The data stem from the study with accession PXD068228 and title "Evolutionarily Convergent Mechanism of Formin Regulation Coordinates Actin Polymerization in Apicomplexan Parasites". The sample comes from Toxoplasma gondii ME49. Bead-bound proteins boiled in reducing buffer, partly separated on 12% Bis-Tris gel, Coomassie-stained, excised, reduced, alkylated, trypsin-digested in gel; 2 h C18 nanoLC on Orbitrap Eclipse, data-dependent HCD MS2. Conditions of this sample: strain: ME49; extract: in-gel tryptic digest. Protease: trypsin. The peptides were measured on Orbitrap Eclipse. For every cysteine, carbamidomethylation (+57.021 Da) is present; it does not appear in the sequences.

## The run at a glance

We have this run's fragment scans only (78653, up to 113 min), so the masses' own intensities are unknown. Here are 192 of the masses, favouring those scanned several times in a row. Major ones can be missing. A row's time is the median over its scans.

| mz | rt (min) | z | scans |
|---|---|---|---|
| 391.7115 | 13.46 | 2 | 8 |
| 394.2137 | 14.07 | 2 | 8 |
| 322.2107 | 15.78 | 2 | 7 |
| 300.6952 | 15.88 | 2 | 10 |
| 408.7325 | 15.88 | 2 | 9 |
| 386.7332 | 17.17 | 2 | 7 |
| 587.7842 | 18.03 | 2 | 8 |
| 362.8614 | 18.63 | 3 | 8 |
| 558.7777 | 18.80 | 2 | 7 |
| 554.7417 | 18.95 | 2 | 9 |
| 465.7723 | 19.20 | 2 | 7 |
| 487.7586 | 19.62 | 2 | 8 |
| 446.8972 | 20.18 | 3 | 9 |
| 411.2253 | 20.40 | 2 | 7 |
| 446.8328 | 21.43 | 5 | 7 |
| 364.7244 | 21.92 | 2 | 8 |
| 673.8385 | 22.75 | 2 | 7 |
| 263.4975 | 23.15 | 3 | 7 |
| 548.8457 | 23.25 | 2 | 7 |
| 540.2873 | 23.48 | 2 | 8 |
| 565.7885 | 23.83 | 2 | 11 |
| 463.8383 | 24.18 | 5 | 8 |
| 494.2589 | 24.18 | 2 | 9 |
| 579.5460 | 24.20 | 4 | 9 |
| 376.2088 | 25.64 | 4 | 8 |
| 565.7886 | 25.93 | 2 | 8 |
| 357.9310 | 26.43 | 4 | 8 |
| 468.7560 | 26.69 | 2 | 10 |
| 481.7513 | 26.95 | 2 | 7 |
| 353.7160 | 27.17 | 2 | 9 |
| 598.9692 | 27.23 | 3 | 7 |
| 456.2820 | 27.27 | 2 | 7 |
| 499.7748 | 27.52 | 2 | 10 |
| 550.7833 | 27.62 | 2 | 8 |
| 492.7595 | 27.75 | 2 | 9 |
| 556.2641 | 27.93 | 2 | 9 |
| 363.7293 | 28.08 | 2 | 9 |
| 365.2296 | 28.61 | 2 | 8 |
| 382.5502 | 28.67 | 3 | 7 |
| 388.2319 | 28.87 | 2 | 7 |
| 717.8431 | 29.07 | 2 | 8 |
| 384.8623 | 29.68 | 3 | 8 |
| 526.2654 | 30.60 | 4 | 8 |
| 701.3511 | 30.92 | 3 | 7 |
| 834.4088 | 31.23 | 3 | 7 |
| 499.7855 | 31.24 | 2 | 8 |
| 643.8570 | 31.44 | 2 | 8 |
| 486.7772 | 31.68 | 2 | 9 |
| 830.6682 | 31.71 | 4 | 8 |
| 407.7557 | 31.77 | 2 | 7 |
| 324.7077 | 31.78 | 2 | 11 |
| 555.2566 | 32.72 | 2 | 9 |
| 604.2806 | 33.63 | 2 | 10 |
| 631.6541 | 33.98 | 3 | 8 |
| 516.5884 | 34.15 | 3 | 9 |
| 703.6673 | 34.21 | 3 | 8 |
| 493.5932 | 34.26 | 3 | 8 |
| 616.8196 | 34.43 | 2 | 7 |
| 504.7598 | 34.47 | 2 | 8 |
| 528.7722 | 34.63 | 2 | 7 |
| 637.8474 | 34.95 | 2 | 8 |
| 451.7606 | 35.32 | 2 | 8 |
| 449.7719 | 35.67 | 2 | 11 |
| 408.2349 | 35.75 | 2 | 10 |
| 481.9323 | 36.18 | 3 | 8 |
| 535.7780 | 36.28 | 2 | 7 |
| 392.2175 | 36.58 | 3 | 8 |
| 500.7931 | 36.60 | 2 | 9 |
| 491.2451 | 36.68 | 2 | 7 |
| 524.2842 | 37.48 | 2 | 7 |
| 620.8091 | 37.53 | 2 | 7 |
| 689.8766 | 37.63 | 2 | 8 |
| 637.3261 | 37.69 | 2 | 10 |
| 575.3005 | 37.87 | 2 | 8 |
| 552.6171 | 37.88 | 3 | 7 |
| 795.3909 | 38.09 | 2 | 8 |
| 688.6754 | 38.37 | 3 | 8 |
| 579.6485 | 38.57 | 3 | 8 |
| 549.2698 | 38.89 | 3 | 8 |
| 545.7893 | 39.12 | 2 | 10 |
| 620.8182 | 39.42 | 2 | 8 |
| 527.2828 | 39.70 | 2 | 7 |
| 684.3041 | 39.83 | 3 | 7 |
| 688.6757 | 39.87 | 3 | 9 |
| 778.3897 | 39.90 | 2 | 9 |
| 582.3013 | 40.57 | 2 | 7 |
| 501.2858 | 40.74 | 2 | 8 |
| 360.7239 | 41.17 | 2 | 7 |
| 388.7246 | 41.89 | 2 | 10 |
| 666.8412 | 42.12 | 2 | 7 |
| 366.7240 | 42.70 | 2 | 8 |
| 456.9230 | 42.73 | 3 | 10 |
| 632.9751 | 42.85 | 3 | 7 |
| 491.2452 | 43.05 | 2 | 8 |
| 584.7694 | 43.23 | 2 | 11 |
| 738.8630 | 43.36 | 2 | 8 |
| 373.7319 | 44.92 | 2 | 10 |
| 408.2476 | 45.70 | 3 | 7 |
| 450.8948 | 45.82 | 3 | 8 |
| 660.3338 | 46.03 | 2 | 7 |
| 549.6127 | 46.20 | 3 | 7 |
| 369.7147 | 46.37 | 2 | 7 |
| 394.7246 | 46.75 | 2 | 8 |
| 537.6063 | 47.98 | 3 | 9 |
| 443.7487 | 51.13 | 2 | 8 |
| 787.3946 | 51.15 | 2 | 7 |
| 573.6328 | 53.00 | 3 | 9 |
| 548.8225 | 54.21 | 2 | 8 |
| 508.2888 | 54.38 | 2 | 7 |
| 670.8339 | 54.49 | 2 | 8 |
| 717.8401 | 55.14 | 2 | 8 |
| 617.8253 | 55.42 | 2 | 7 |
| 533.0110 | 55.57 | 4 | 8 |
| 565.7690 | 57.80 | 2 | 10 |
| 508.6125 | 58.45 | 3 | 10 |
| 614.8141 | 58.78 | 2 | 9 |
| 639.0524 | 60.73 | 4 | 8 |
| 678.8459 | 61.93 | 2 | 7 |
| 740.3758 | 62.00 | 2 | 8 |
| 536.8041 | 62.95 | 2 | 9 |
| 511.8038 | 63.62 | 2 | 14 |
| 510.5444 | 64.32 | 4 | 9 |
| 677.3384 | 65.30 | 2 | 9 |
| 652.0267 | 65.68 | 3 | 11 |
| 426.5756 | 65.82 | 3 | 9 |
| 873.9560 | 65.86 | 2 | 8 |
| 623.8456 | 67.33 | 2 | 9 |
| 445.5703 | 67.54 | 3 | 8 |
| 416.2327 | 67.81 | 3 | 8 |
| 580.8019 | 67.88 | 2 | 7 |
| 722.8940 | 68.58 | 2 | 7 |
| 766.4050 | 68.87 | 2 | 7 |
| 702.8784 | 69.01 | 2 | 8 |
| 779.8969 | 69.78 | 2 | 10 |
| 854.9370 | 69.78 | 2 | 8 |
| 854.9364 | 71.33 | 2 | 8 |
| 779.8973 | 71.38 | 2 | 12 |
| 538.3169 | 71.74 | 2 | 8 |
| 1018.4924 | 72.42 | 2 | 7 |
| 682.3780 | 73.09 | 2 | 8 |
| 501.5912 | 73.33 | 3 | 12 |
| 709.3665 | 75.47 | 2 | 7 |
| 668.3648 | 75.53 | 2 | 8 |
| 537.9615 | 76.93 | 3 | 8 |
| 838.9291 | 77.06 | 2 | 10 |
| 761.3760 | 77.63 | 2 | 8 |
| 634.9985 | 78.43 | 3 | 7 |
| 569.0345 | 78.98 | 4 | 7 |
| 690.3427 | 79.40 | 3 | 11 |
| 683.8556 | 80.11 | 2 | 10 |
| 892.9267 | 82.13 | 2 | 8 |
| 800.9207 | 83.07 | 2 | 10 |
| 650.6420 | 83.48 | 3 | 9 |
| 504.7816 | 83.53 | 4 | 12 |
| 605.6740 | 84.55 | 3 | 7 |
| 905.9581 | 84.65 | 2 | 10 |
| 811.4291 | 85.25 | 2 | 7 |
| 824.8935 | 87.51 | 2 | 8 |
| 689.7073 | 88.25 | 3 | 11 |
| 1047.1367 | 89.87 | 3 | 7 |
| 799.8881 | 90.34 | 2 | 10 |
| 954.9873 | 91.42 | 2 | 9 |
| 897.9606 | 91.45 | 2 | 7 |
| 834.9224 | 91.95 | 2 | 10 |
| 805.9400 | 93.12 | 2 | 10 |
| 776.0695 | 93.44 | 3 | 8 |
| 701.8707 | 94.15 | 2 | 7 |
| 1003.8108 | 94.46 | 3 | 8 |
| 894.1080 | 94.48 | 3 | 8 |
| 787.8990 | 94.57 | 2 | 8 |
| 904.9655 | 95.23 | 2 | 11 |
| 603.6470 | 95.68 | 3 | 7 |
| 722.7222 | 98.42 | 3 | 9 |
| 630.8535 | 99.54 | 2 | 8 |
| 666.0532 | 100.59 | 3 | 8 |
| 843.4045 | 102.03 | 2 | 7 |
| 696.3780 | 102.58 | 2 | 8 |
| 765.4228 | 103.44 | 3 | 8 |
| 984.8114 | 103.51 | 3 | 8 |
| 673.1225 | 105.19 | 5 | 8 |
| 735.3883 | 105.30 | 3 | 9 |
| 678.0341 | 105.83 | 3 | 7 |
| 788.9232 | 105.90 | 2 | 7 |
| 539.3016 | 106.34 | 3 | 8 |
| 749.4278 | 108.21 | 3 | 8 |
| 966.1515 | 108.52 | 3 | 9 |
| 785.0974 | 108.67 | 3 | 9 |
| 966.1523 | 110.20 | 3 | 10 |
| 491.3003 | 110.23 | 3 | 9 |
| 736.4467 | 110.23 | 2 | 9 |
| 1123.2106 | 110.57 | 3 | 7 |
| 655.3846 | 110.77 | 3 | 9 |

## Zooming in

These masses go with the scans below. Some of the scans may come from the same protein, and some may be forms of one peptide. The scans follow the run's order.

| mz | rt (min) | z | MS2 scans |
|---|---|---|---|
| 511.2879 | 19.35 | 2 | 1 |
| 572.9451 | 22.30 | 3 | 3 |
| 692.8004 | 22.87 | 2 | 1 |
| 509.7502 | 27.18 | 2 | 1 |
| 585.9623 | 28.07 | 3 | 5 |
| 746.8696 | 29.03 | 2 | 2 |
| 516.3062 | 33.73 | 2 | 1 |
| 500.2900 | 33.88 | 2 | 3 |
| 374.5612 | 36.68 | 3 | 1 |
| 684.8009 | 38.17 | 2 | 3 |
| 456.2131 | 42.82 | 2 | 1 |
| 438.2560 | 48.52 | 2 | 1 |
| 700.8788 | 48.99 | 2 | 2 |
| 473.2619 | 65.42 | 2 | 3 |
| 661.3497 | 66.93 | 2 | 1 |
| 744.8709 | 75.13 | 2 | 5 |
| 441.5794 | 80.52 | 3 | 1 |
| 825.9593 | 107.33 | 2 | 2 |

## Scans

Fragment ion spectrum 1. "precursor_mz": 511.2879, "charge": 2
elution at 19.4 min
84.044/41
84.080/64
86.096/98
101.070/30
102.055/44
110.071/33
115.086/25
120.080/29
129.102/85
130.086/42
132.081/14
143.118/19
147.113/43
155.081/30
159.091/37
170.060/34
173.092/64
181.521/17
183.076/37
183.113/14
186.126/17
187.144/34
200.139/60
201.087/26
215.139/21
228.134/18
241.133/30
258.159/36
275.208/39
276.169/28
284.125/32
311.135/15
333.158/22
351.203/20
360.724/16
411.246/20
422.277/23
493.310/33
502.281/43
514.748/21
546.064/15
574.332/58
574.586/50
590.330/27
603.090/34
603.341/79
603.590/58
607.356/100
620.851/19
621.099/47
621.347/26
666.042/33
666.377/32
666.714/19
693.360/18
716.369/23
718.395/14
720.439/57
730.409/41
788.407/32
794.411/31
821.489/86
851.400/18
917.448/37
Peaks accounted for:
imm(E-18): 84.044
imm(K-17): 84.080
imm(L/I): 86.096
a1: 102.055
imm(F): 120.080
y1-18: 129.102
y1-17: 130.086
y1: 147.113
a2: 173.092
b2-18: 183.076
b2: 201.087
y2: 275.208
b3-18: 284.125
int NAF: 333.158
y6^2+: 360.724
y7^2+: 411.246
y3: 422.277
y4: 493.310
precursor-18^2+: 502.281
y5-17: 590.330
y5: 607.356
y6: 720.439
y7: 821.489
First choice: EATLNAFKK
Estimated confidence: 99%

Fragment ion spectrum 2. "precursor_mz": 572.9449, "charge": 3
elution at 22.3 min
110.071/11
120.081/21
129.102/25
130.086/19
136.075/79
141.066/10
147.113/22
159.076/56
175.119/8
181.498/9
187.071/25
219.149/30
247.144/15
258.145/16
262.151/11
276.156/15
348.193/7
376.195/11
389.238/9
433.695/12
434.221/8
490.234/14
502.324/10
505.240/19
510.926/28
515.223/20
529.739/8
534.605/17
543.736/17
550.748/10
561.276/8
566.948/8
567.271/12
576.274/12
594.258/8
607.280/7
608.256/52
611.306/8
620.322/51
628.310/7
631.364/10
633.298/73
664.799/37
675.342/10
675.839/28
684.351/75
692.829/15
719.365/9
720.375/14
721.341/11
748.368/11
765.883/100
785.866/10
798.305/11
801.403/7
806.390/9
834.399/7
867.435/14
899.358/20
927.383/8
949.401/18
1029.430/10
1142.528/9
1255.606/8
Peaks accounted for:
imm(H): 110.071
y1-18: 129.102
y1-17: 130.086
imm(Y): 136.075
y1: 147.113
a2: 159.076
b2: 187.071
y2-18: 258.145
y2: 276.156
y3: 389.238
y4: 502.324
y12^3+: 510.926
y13^3+: 534.605
b9^2+: 543.736
precursor-18^3+: 566.948
precursor-17^3+: 567.271
b10^2+: 608.256
y10^2+: 620.322
y5: 631.364
b11^2+: 664.799
y11-18^2+: 675.342
y11-17^2+: 675.839
y11^2+: 684.351
b12^2+: 721.341
y12^2+: 765.883
b13^2+: 785.866
y13^2+: 801.403
b8: 949.401
First choice: DAYQGREEHELIEK
Estimated confidence: 99%

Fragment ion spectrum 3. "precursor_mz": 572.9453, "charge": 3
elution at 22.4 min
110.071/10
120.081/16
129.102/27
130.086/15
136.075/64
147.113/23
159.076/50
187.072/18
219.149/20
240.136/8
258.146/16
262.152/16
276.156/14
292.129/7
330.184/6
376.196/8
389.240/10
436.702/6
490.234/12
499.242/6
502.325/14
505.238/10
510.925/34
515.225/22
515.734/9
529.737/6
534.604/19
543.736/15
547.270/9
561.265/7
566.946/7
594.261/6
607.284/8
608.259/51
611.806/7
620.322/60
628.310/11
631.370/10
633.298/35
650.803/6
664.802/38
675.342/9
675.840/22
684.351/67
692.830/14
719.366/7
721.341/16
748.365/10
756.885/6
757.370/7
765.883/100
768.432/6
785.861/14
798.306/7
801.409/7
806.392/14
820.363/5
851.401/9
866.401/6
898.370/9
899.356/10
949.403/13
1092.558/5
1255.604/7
The same precursor as scan 2 and at about the same time. The peaks in common include that scan's y4, y5, y10^2+, y11^2+, y12^2+, y12^3+, y13^2+ and y13^3+.
Peaks accounted for:
imm(H): 110.071
y1-18: 129.102
y1-17: 130.086
imm(Y): 136.075
y1: 147.113
a2: 159.076
b2: 187.072
y2-18: 258.146
y2: 276.156
int YQ: 292.129
y3: 389.240
y4: 502.325
y12^3+: 510.925
y13^3+: 534.604
b9^2+: 543.736
precursor-18^3+: 566.946
b10^2+: 608.259
y10-17^2+: 611.806
y10^2+: 620.322
y5: 631.370
b11^2+: 664.802
y11-18^2+: 675.342
y11-17^2+: 675.840
y11^2+: 684.351
b12^2+: 721.341
y12-18^2+: 756.885
y12-17^2+: 757.370
y12^2+: 765.883
y6: 768.432
b13^2+: 785.861
y13^2+: 801.409
b7: 820.363
b8: 949.403
First choice: DAYQGREEHELIEK
Estimated confidence: 99%

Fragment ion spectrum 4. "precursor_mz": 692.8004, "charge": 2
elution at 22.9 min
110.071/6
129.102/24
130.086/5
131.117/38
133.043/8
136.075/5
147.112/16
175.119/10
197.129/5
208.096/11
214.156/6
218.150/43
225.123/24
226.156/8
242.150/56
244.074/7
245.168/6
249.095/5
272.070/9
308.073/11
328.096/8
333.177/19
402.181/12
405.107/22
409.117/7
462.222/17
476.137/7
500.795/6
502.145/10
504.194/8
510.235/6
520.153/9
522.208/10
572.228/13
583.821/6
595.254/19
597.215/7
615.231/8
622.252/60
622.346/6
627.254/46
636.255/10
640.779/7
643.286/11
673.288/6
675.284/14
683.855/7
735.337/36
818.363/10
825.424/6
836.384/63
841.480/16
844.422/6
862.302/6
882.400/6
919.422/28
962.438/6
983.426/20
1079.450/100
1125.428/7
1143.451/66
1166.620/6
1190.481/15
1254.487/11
Peaks accounted for:
y1-18: 129.102
y1-17: 130.086
imm(C(cam)): 133.043
y1: 147.112
a2: 214.156
y2: 218.150
b2-17: 225.123
b2: 242.150
int CM(+15.99): 308.073
y3: 333.177
b3: 402.181
int CED: 405.107
y4: 462.222
int CM(+15.99)TL: 522.208
y9^2+: 572.228
y5: 622.252
y10-18^2+: 627.254
y10^2+: 636.255
y6: 735.337
y7-18: 818.363
y7: 836.384
y8-64: 919.422
y8: 983.426
y9-64: 1079.450
y9-18: 1125.428
y9: 1143.451
y10-17: 1254.487
First choice: IQCM(+15.99)TLCEDAK
Estimated confidence: 99%

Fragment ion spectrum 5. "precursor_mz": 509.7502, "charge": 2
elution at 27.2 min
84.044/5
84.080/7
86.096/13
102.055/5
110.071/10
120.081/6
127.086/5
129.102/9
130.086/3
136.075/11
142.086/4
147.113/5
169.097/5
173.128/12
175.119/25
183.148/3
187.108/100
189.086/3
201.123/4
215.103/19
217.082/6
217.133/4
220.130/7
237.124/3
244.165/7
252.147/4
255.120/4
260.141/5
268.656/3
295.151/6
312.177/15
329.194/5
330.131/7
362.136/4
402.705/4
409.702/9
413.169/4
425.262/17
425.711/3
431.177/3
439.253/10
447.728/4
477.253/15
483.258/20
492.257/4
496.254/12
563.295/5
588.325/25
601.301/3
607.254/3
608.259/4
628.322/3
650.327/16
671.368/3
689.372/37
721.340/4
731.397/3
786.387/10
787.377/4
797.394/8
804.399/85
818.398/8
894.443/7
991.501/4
Peaks accounted for:
imm(L/I): 86.096
imm(H): 110.071
imm(Y): 136.075
y1: 175.119
a2: 187.108
int DT-28: 189.086
b2: 215.103
int DT: 217.082
y2-17: 295.151
y2: 312.177
b3: 330.131
y6^2+: 402.705
b4-18: 413.169
y3: 425.262
b4: 431.177
y4: 588.325
y5-18: 671.368
y5: 689.372
y6-18: 786.387
y6-17: 787.377
y6: 804.399
First choice: DVDTYIHR
Estimated confidence: 99%

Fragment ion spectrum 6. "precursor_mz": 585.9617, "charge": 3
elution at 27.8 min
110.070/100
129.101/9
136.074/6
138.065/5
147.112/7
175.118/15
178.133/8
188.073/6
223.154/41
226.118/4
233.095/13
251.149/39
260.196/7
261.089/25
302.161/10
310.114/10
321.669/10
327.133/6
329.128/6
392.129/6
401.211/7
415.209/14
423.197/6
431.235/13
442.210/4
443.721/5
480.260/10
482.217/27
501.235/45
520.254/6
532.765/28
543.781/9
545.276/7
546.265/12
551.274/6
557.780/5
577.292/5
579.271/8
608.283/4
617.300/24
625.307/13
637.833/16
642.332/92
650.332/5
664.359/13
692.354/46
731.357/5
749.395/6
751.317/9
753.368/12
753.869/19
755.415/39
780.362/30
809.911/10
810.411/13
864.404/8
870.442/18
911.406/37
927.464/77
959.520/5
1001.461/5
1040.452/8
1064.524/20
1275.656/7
Peaks accounted for:
imm(H): 110.070
y1: 175.118
a2: 223.154
int PQ: 226.118
b2: 251.149
int HGD: 310.114
y5^2+: 321.669
int CAP: 329.128
b7^2+: 415.209
int LHGD: 423.197
int LCAP: 442.210
b8^2+: 443.721
b4: 482.217
b9^2+: 501.235
int PLHGD: 520.254
y9^2+: 532.765
y4: 545.276
a5: 551.274
b10^2+: 557.780
b5: 579.271
y5-17: 625.307
y11^2+: 637.833
y5: 642.332
a6: 664.359
b6: 692.354
y13^2+: 753.368
y13^2+ 13C: 753.869
y6: 755.415
y14^2+: 809.911
y14^2+ 13C: 810.411
y7: 870.442
y8: 927.464
b9: 1001.461
y9: 1064.524
First choice: HLCAPLHGDIPQNQR
Estimated confidence: 98%

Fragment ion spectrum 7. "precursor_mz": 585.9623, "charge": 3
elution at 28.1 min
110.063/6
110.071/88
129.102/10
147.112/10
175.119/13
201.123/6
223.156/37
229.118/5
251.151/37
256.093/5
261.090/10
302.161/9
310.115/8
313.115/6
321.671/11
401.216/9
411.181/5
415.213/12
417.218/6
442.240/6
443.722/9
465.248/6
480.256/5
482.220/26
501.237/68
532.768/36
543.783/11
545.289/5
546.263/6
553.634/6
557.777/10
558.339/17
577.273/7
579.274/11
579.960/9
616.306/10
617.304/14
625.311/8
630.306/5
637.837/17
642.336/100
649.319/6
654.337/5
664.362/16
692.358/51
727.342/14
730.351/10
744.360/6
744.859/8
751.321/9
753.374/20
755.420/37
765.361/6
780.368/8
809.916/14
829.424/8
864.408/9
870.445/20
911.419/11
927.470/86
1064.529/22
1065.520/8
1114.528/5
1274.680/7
Same precursor as scan 6 and at about the same time. Recurring here: that scan's y6, y7, y8, y9, y9^2+, y11^2+, y13^2+ and y14^2+.
Peaks accounted for:
imm(H): 110.071
y1: 175.119
int DI-28: 201.123
a2: 223.156
int DI: 229.118
b2: 251.151
int HGD: 310.115
y5^2+: 321.671
b3: 411.181
b7^2+: 415.213
y3: 417.218
b8^2+: 443.722
b4: 482.220
b9^2+: 501.237
y9^2+: 532.768
y4: 545.289
b10^2+: 557.777
b5: 579.274
precursor-18^3+: 579.960
y5-17: 625.311
y11^2+: 637.837
y5: 642.336
a6: 664.362
b6: 692.358
y13-18^2+: 744.360
y13-17^2+: 744.859
y13^2+: 753.374
y6: 755.420
y14^2+: 809.916
b7: 829.424
y7: 870.445
y8: 927.470
y9: 1064.529
y11: 1274.680
First choice: HLCAPLHGDIPQNQR
Estimated confidence: 99%

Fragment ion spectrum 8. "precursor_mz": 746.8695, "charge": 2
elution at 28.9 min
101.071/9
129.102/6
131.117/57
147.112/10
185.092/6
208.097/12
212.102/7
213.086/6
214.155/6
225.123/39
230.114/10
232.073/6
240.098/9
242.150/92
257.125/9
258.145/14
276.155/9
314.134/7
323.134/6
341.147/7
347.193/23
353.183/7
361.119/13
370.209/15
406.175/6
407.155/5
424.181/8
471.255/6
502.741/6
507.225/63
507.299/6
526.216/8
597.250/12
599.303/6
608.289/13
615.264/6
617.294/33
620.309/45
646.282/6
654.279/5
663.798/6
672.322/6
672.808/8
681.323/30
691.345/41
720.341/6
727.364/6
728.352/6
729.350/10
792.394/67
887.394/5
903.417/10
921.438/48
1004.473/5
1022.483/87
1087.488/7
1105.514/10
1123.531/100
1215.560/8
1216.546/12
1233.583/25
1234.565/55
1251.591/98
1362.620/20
Peaks accounted for:
imm(Q): 101.071
y1-18: 129.102
y1: 147.112
int QT-18: 212.102
a2: 214.155
b2-17: 225.123
int QT: 230.114
b2: 242.150
int QQ: 257.125
y2-18: 258.145
y2: 276.155
y3: 347.193
b3-17: 353.183
int CAE: 361.119
b3: 370.209
b4: 471.255
y9-18^2+: 502.741
y4: 507.225
y11-18^2+: 617.294
y5: 620.309
y12-18^2+: 681.323
y6: 691.345
y7: 792.394
y8-18: 903.417
y8: 921.438
y9-18: 1004.473
y9: 1022.483
y10-18: 1105.514
y10: 1123.531
y11-18: 1233.583
y11-17: 1234.565
y11: 1251.591
y12-17: 1362.620
First choice: LQQTTETALCAEK
Estimated confidence: 99%

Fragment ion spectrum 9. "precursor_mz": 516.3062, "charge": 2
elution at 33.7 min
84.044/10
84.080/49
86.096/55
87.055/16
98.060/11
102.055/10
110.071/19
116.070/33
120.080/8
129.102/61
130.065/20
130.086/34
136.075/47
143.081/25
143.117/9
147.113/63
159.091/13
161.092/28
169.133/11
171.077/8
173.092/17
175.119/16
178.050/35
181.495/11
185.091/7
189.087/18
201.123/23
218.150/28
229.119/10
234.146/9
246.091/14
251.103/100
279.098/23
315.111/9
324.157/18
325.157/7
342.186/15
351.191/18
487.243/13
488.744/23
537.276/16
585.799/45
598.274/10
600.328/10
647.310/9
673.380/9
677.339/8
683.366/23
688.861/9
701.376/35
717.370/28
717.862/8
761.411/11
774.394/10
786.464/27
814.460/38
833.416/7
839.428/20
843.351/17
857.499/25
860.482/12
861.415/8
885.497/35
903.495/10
Peaks accounted for:
imm(K-17): 84.080
imm(L/I): 86.096
y1-18: 129.102
y1-17: 130.086
y1: 147.113
y2-17: 201.123
y2: 218.150
b6-18^2+: 342.186
b6^2+: 351.191
b4: 487.243
b5: 600.328
a6: 673.380
b6-18: 683.366
b6: 701.376
a7: 786.464
b7: 814.460
a8: 857.499
b8: 885.497
First choice: RGICITLAK
Estimated confidence: 80%

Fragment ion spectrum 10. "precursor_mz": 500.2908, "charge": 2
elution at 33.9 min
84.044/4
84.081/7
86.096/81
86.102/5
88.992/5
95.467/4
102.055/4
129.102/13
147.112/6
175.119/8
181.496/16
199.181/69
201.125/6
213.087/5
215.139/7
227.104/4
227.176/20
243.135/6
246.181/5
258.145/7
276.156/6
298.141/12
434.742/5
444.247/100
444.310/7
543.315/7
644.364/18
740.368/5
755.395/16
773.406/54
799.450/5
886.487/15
Peaks accounted for:
imm(E-18): 84.044
imm(K-17): 84.081
imm(L/I): 86.096
imm(E): 102.055
y1-18: 129.102
y1: 147.112
a2: 199.181
int TV: 201.125
int LE-28: 215.139
b2: 227.176
int LE: 243.135
y2-18: 258.145
y2: 276.156
int PAE: 298.141
y8-18^2+: 434.742
y4: 444.247
y5: 543.315
y6: 644.364
y7-18: 755.395
y7: 773.406
y8: 886.487
First choice: LLETVPAEK
Estimated confidence: 99%

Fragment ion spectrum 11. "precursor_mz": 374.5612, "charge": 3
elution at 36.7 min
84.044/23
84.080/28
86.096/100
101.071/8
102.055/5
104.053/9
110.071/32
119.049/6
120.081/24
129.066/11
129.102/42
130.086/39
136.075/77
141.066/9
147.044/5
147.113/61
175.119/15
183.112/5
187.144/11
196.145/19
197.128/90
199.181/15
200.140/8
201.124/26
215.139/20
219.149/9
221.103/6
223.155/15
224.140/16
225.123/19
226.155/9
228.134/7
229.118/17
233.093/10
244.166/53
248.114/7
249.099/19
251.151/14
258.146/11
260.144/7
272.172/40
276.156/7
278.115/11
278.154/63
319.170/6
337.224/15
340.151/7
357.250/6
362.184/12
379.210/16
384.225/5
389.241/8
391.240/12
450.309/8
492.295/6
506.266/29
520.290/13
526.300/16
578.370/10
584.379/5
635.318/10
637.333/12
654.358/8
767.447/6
Peaks accounted for:
imm(E-18): 84.044
imm(K-17): 84.080
imm(L/I): 86.096
a1: 101.071
imm(E): 102.055
imm(H): 110.071
y1-18: 129.102
y1-17: 130.086
y1: 147.113
b2-18: 224.140
b2-17: 225.123
y2-18: 258.146
y2: 276.156
y5-17^2+: 319.170
b3-18: 337.224
int LQH: 379.210
y6^2+: 384.225
y3: 389.241
b4-18: 450.309
int LLQH: 492.295
y4: 526.300
b5-18: 578.370
y5-17: 637.333
y5: 654.358
y6: 767.447
First choice: QLLLQHIEK
Estimated confidence: 99%

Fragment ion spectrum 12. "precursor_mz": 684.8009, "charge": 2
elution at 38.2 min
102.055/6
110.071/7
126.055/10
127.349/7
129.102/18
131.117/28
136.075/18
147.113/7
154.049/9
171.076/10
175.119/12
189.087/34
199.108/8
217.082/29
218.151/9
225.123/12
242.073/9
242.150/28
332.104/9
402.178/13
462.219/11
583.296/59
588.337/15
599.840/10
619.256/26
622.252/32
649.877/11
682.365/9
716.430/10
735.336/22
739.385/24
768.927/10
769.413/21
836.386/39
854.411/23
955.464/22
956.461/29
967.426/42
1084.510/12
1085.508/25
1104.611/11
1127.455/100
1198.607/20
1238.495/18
Against scan 4, this peptide measures about 16.00 Da lighter. The peaks in common include that scan's b2, b3, y1, y2, y4, y5, y6 and y7. Moved by the same mass: scan 4's y8 to 967.426, y9 to 1127.455.
Peaks accounted for:
imm(E): 102.055
y1-18: 129.102
y1: 147.113
y2: 218.151
b2-17: 225.123
b2: 242.150
b3: 402.178
y4: 462.219
y10-18^2+: 619.256
y5: 622.252
y6: 735.336
y7: 836.386
y8: 967.426
y9: 1127.455
y10-17: 1238.495
First choice: IQCMTLCEDAK
Estimated confidence: 99%
Another precursor seems to contribute: SEDGSAGSYLETDGVPSHSR (3+), giving y1 175.119, b2 217.082, y5 583.296, y6 682.365, y7 739.385, y8 854.411, y9 955.464, y10 1084.510

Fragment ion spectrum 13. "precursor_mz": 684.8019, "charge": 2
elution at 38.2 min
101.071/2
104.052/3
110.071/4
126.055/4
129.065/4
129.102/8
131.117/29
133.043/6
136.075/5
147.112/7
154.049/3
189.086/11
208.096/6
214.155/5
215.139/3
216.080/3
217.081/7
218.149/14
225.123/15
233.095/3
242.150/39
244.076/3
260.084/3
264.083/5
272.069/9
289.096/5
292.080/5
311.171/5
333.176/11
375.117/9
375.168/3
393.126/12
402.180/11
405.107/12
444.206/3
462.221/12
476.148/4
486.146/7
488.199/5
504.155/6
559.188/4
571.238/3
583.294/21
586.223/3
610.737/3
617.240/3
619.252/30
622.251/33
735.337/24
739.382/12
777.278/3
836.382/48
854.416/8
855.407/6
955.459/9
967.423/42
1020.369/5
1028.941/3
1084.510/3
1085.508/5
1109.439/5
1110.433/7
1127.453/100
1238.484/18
Same precursor as scan 12 and at about the same time. Shared peaks include that scan's y1, y2, y4, y5, y6, y7, y8 and y9.
Peaks accounted for:
imm(Q): 101.071
imm(M): 104.052
y1-18: 129.102
imm(C(cam)): 133.043
y1: 147.112
a2: 214.155
int TL: 215.139
y2: 218.149
b2-17: 225.123
int MT: 233.095
b2: 242.150
int CM-28: 264.083
int QC: 289.096
int CM: 292.080
y3: 333.176
int CMT-18: 375.117
int TLC: 375.168
int CMT: 393.126
b3: 402.180
int CED: 405.107
y4-18: 444.206
y4: 462.221
int CEDA: 476.148
b5-17: 617.240
y10-18^2+: 619.252
y5: 622.251
y6: 735.337
y7: 836.382
y8: 967.423
y9-18: 1109.439
y9-17: 1110.433
y9: 1127.453
y10-17: 1238.484
First choice: IQCMTLCEDAK
Estimated confidence: 99%
Another precursor seems to contribute: SEDGSAGSYLETDGVPSHSR (3+), giving b2 217.081, y5 583.294, y7 739.382, y8 854.416, y9 955.459, y10 1084.510

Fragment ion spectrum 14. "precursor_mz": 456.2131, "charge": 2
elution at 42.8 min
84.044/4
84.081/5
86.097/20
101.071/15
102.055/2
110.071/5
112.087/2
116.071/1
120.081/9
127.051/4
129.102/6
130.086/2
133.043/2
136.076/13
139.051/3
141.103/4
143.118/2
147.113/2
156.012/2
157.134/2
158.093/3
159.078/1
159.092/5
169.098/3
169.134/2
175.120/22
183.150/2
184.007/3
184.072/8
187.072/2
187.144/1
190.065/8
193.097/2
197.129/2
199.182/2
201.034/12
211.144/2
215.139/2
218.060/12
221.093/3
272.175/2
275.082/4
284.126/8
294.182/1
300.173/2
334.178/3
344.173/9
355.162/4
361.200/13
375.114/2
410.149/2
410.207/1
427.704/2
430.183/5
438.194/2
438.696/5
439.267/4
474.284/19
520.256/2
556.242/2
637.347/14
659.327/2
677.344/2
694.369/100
Peaks accounted for:
imm(L/I): 86.097
imm(R-17): 112.087
imm(C(cam)): 133.043
imm(Y): 136.076
y1-17: 158.093
imm(W): 159.092
y1: 175.120
a2: 190.065
int GY-28: 193.097
b2: 218.060
int GY: 221.093
int LW-28: 272.175
b3: 275.082
int LW: 300.173
int GYL: 334.178
y2-17: 344.173
y2: 361.200
y6^2+: 427.704
y3: 474.284
int GYLW: 520.256
y4: 637.347
y5-17: 677.344
y5: 694.369
First choice: GCGYLWR
Estimated confidence: 99%

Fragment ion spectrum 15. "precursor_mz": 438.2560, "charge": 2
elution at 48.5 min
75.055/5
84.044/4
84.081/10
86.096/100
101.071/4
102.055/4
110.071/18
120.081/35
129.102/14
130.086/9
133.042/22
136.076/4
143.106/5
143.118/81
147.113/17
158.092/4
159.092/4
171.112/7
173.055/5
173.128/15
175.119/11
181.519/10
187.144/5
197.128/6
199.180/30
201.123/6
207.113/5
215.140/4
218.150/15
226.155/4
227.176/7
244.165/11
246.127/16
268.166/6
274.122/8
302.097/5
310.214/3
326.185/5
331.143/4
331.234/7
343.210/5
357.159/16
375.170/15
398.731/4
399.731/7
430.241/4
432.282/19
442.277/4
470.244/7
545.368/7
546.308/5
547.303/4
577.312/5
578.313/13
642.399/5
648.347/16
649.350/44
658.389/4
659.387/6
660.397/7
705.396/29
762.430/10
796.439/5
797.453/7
Peaks accounted for:
imm(K-17): 84.081
imm(L/I): 86.096
y1-18: 129.102
y1-17: 130.086
imm(C(cam)): 133.042
a2: 143.118
y1: 147.113
b2: 171.112
y2-17: 201.123
y2: 218.150
b3: 331.143
y3: 331.234
int CIT-18: 357.159
int CIT: 375.170
y4: 432.282
y5: 545.368
y6: 705.396
First choice: GICITLAK
Estimated confidence: 99%
Another precursor seems to contribute: LLAFSPAR (2+), giving y1 175.119, b2 227.176, y3 343.210, y4 430.241, y5 577.312, y6 648.347

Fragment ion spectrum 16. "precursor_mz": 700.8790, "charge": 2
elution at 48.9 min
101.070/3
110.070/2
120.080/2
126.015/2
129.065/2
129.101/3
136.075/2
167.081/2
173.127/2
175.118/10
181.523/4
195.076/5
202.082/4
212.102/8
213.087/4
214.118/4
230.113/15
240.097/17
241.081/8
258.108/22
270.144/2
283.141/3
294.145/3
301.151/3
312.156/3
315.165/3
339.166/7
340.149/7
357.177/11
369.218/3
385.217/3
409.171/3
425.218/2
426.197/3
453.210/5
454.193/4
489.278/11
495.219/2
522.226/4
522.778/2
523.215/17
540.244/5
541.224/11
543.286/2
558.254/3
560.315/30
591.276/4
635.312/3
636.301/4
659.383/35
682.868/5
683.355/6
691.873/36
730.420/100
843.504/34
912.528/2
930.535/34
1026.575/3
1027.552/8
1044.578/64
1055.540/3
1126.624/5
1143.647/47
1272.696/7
Peaks accounted for:
a1: 101.070
y1: 175.118
int NS: 202.082
int VN: 214.118
a2: 230.113
b2-18: 240.097
b2-17: 241.081
b2: 258.108
int VNS-18: 283.141
int VNS: 301.151
int NSI: 315.165
b3-18: 339.166
b3-17: 340.149
b3: 357.177
y3-17: 385.217
b4-18: 453.210
b4-17: 454.193
y4: 489.278
b5-18: 540.244
b5-17: 541.224
y5-17: 543.286
b5: 558.254
y5: 560.315
y6: 659.383
precursor-18^2+: 691.873
y7: 730.420
y8: 843.504
y9-18: 912.528
y9: 930.535
y10-18: 1026.575
y10-17: 1027.552
y10: 1044.578
y11-17: 1126.624
y11: 1143.647
y12: 1272.696
First choice: QEVNSIAVASNIR
Estimated confidence: 99%

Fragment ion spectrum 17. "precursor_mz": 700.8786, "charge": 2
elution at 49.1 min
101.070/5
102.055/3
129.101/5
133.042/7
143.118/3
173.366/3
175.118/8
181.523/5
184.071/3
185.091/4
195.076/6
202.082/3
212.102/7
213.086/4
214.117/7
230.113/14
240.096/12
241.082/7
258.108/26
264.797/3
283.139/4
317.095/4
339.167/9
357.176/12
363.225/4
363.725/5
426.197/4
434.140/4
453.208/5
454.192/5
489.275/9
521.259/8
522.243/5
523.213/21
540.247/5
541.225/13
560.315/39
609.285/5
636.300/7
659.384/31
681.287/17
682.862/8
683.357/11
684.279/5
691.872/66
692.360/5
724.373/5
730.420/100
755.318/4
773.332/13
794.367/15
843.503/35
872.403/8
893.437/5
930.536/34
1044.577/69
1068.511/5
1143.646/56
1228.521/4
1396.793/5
The same precursor as scan 16 and at about the same time. Recurring here: scan 16's y4, y5, y6, y7, y8, y9, y10 and y11.
Peaks accounted for:
a1: 101.070
imm(E): 102.055
y1: 175.118
int NS-18: 184.071
int NS: 202.082
int VN: 214.117
a2: 230.113
b2-18: 240.096
b2-17: 241.082
b2: 258.108
b3-18: 339.167
b3: 357.176
b4-18: 453.208
b4-17: 454.192
y4: 489.275
b5-17: 541.225
y5: 560.315
y6: 659.384
precursor-18^2+: 691.872
precursor-17^2+: 692.360
y7: 730.420
y8: 843.503
y9: 930.536
y10: 1044.577
y11: 1143.646
First choice: QEVNSIAVASNIR
Estimated confidence: 99%
Another precursor seems to contribute: SPAETDTAVCSSVICGSETK (3+), giving b2 185.091, y5 521.259, y6 681.287, b8 773.332, y7 794.367, b9 872.403, y8 893.437

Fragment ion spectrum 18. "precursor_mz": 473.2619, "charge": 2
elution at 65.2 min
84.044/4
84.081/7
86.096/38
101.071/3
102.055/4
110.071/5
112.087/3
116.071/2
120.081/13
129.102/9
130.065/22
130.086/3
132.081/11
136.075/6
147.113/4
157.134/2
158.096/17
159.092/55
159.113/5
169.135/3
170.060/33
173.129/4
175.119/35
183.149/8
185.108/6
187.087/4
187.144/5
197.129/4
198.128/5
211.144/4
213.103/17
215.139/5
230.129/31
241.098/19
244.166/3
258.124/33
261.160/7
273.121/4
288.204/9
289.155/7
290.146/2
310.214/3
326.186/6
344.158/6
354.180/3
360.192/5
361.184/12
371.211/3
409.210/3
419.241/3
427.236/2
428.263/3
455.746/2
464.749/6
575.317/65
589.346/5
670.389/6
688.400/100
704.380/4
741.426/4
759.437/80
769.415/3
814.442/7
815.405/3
Peaks accounted for:
imm(L/I): 86.096
imm(R-17): 112.087
imm(W): 159.092
y1: 175.119
int LT-28: 187.144
int LT-18: 197.129
int LT: 215.139
a2: 230.129
b2: 258.124
y2-17: 273.121
y2: 290.146
y3-17: 344.158
y3: 361.184
b3: 371.211
precursor-17^2+: 464.749
y5: 575.317
y6-18: 670.389
y6: 688.400
y7-18: 741.426
y7: 759.437
First choice: WALTLADR
Estimated confidence: 99%

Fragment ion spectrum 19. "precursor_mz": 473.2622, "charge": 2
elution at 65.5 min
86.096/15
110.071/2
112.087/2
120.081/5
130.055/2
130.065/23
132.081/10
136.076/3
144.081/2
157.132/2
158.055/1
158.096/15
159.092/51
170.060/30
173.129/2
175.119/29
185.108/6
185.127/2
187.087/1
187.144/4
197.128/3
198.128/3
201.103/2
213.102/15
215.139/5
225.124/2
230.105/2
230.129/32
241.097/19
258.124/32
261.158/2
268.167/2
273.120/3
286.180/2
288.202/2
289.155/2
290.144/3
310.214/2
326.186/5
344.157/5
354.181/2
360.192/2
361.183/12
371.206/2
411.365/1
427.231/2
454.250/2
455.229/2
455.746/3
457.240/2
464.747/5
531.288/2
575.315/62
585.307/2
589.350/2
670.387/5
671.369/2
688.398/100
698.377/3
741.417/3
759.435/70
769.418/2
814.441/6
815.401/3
Same precursor as scan 18 and at about the same time. Recurring here: scan 18's b2, b3, y1, y2, y3, y5, y6 and y7.
Peaks accounted for:
imm(L/I): 86.096
imm(R-17): 112.087
int AL-28: 157.132
imm(W): 159.092
y1: 175.119
int AL: 185.127
int LT-28: 187.144
int LT-18: 197.128
int LT: 215.139
a2: 230.129
b2: 258.124
y2-17: 273.120
y2: 290.144
y3-17: 344.157
y3: 361.183
b3: 371.206
b4-18: 454.250
y4-17: 457.240
precursor-17^2+: 464.747
y5: 575.315
y6-18: 670.387
y6-17: 671.369
y6: 688.398
y7: 759.435
First choice: WALTLADR
Estimated confidence: 99%

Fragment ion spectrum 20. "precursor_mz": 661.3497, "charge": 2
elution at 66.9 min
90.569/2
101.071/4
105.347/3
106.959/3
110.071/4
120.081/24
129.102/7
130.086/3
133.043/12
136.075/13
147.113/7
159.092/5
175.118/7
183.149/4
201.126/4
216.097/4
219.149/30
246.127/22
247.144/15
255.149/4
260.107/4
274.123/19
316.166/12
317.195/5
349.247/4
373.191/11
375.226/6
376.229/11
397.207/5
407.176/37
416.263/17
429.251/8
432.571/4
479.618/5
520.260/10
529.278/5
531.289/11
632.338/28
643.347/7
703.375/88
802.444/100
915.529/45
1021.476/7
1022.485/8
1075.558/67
Peaks accounted for:
imm(F): 120.081
imm(C(cam)): 133.043
y1: 175.118
a2: 219.149
int CL-28: 246.127
b2: 247.144
int VC: 260.107
int CL: 274.123
y3: 317.195
int VCL: 373.191
b3: 407.176
y4: 416.263
b4: 520.260
y10-18^2+: 529.278
y5: 531.289
y6: 632.338
y7: 703.375
y8: 802.444
y9: 915.529
y10: 1075.558
First choice: FVCLVATDVAAR
Estimated confidence: 99%

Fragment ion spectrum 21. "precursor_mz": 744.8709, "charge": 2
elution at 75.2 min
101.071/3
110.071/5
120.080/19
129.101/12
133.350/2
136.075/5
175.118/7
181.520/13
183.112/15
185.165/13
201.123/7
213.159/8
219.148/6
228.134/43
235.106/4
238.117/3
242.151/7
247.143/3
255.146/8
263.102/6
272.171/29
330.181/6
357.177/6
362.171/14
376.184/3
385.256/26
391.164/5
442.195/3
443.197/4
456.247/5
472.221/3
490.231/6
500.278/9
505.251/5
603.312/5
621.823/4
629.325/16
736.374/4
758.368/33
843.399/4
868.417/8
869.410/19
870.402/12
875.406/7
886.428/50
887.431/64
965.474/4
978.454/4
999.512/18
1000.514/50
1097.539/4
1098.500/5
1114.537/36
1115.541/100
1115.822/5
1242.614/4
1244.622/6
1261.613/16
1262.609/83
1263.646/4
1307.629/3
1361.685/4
Peaks accounted for:
a2: 101.071
imm(F): 120.080
y1: 175.118
int VF-28: 219.148
b3: 228.134
int FD-28: 235.106
int IQ: 242.151
int VF: 247.143
y2-17: 255.146
int FD: 263.102
y2: 272.171
int DIQ: 357.177
int VFD: 362.171
int FDI: 376.184
y3: 385.256
b5-18: 472.221
b5: 490.231
y4: 500.278
b6: 603.312
y5: 629.325
y6: 758.368
b8-17: 843.399
y7-18: 868.417
y7-17: 869.410
y7: 886.428
y8: 999.512
y9: 1114.537
y10: 1261.613
First choice: GAVFDIQEEDLPR
Estimated confidence: 99%

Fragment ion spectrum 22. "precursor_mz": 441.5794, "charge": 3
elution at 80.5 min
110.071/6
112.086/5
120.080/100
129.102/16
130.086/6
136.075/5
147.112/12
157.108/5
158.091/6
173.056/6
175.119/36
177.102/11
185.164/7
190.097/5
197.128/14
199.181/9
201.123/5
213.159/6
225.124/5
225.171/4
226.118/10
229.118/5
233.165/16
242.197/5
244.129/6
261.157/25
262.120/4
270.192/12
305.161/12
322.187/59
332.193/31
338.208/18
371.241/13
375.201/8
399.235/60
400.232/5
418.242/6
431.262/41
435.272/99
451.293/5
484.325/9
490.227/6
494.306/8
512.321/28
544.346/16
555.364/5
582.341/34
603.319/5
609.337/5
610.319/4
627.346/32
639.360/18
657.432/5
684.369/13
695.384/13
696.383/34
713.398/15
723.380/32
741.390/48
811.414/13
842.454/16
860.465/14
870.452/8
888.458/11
Peaks accounted for:
imm(R-17): 112.086
imm(F): 120.080
y1-18: 157.108
y1-17: 158.091
int DG: 173.056
y1: 175.119
int LD-28: 201.123
int LD: 229.118
a2: 242.197
int GGF: 262.120
b2: 270.192
y2-17: 305.161
y2: 322.187
a3: 371.241
int GGFL: 375.201
b3: 399.235
y3-17: 418.242
y3: 435.272
a4: 484.325
b4-18: 494.306
b4: 512.321
y4: 582.341
b5-18: 609.337
b5-17: 610.319
b5: 627.346
y5: 639.360
b6: 684.369
y6: 696.383
a7: 713.398
b7-18: 723.380
b7: 741.390
y7: 811.414
a8: 860.465
b8-18: 870.452
b8: 888.458
First choice: RIELDGGFLFR
Estimated confidence: 99%

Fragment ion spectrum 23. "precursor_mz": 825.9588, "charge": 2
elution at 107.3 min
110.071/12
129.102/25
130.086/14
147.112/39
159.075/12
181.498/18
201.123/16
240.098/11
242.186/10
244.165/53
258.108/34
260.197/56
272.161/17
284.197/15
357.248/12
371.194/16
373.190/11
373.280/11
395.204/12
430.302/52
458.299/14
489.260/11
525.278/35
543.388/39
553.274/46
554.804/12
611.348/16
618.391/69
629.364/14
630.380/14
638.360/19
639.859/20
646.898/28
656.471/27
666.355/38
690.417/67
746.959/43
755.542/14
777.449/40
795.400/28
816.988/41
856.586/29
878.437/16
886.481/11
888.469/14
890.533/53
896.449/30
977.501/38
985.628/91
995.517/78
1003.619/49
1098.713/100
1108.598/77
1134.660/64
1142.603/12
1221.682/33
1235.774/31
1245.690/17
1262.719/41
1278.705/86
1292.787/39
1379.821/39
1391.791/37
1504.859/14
Peaks accounted for:
y1-18: 129.102
y1-17: 130.086
y1: 147.112
y2: 244.165
b3-18: 258.108
y3: 357.248
b4-18: 371.194
int LQM: 373.190
y4: 458.299
y6: 630.380
y7: 777.449
y8: 890.533
y9: 1003.619
y10: 1134.660
y11-17: 1245.690
y11: 1262.719
First choice: TSSLQMLLFTATLPK
Estimated confidence: 99%

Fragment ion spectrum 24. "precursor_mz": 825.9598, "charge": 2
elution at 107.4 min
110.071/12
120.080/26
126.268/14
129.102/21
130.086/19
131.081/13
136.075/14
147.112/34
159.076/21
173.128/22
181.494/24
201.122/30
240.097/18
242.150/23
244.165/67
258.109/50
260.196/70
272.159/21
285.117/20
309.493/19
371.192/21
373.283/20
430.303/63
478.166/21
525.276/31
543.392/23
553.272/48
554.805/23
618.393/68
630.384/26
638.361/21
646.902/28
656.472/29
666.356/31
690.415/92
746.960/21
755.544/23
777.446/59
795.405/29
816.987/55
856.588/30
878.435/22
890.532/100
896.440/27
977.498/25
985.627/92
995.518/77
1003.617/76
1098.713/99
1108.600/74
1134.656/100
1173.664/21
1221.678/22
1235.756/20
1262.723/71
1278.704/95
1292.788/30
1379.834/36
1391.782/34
The same precursor as scan 23 and at about the same time. Shared peaks include scan 23's y1, y2, y6, y7, y8, y9, y10 and y11.
Peaks accounted for:
imm(F): 120.080
y1-18: 129.102
y1-17: 130.086
y1: 147.112
y2: 244.165
b3-18: 258.109
b4-18: 371.192
y6: 630.384
y7: 777.446
y8: 890.532
y9: 1003.617
y10: 1134.656
y11: 1262.723
First choice: TSSLQMLLFTATLPK
Estimated confidence: 99%

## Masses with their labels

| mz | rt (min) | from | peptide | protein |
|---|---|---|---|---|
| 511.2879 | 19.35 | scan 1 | EATLNAFKK | DEAD/DEAH box helicase domain-containing protein (A0A125YHN4) |
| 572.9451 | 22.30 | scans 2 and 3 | DAYQGREEHELIEK | DEAD/DEAH box helicase domain-containing protein (A0A125YHN4) |
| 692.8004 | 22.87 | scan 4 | IQCM(+15.99)TLCEDAK | DEAD/DEAH box helicase domain-containing protein (A0A125YHN4) |
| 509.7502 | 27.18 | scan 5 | DVDTYIHR | DEAD/DEAH box helicase domain-containing protein (A0A125YHN4) |
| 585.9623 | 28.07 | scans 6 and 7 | HLCAPLHGDIPQNQR | DEAD/DEAH box helicase domain-containing protein (A0A125YHN4) |
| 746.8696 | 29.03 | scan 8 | LQQTTETALCAEK | DEAD/DEAH box helicase domain-containing protein (A0A125YHN4) |
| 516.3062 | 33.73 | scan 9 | RGICITLAK (uncertain) | DEAD/DEAH box helicase domain-containing protein (A0A125YHN4), if the peptide is right |
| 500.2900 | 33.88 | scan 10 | LLETVPAEK | DEAD/DEAH box helicase domain-containing protein (A0A125YHN4) |
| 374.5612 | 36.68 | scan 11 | QLLLQHIEK | DEAD/DEAH box helicase domain-containing protein (A0A125YHN4) |
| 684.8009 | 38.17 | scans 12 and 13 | IQCMTLCEDAK | DEAD/DEAH box helicase domain-containing protein (A0A125YHN4) |
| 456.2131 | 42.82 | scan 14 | GCGYLWR | DEAD/DEAH box helicase domain-containing protein (A0A125YHN4) |
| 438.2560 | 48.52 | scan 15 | GICITLAK | DEAD/DEAH box helicase domain-containing protein (A0A125YHN4) |
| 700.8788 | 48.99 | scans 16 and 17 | QEVNSIAVASNIR | DEAD/DEAH box helicase domain-containing protein (A0A125YHN4) |
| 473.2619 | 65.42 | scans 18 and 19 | WALTLADR | DEAD/DEAH box helicase domain-containing protein (A0A125YHN4) |
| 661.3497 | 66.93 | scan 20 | FVCLVATDVAAR | DEAD/DEAH box helicase domain-containing protein (A0A125YHN4) |
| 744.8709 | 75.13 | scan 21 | GAVFDIQEEDLPR | DEAD/DEAH box helicase domain-containing protein (A0A125YHN4) |
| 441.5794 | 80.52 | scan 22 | RIELDGGFLFR | DEAD/DEAH box helicase domain-containing protein (A0A125YHN4) |
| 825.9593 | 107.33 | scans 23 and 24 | TSSLQMLLFTATLPK | DEAD/DEAH box helicase domain-containing protein (A0A125YHN4) |

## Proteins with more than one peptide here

- Scans 1, 2, 3, 4, 5, 6, 7, 8, 10, 11, 12, 13, 14, 15, 16, 17, 18, 19, 20, 21, 22, 23 and 24: 16 peptides of DEAD/DEAH box helicase domain-containing protein (TGME49_309570, A0A125YHN4). These scans cover residues 303-325, 339-351, 396-432, 435-446, 464-471, 482-489, 498-508, 521-529, 557-565, 632-638 and 642-679 of its 840 residues. Scan 9 may belong here too.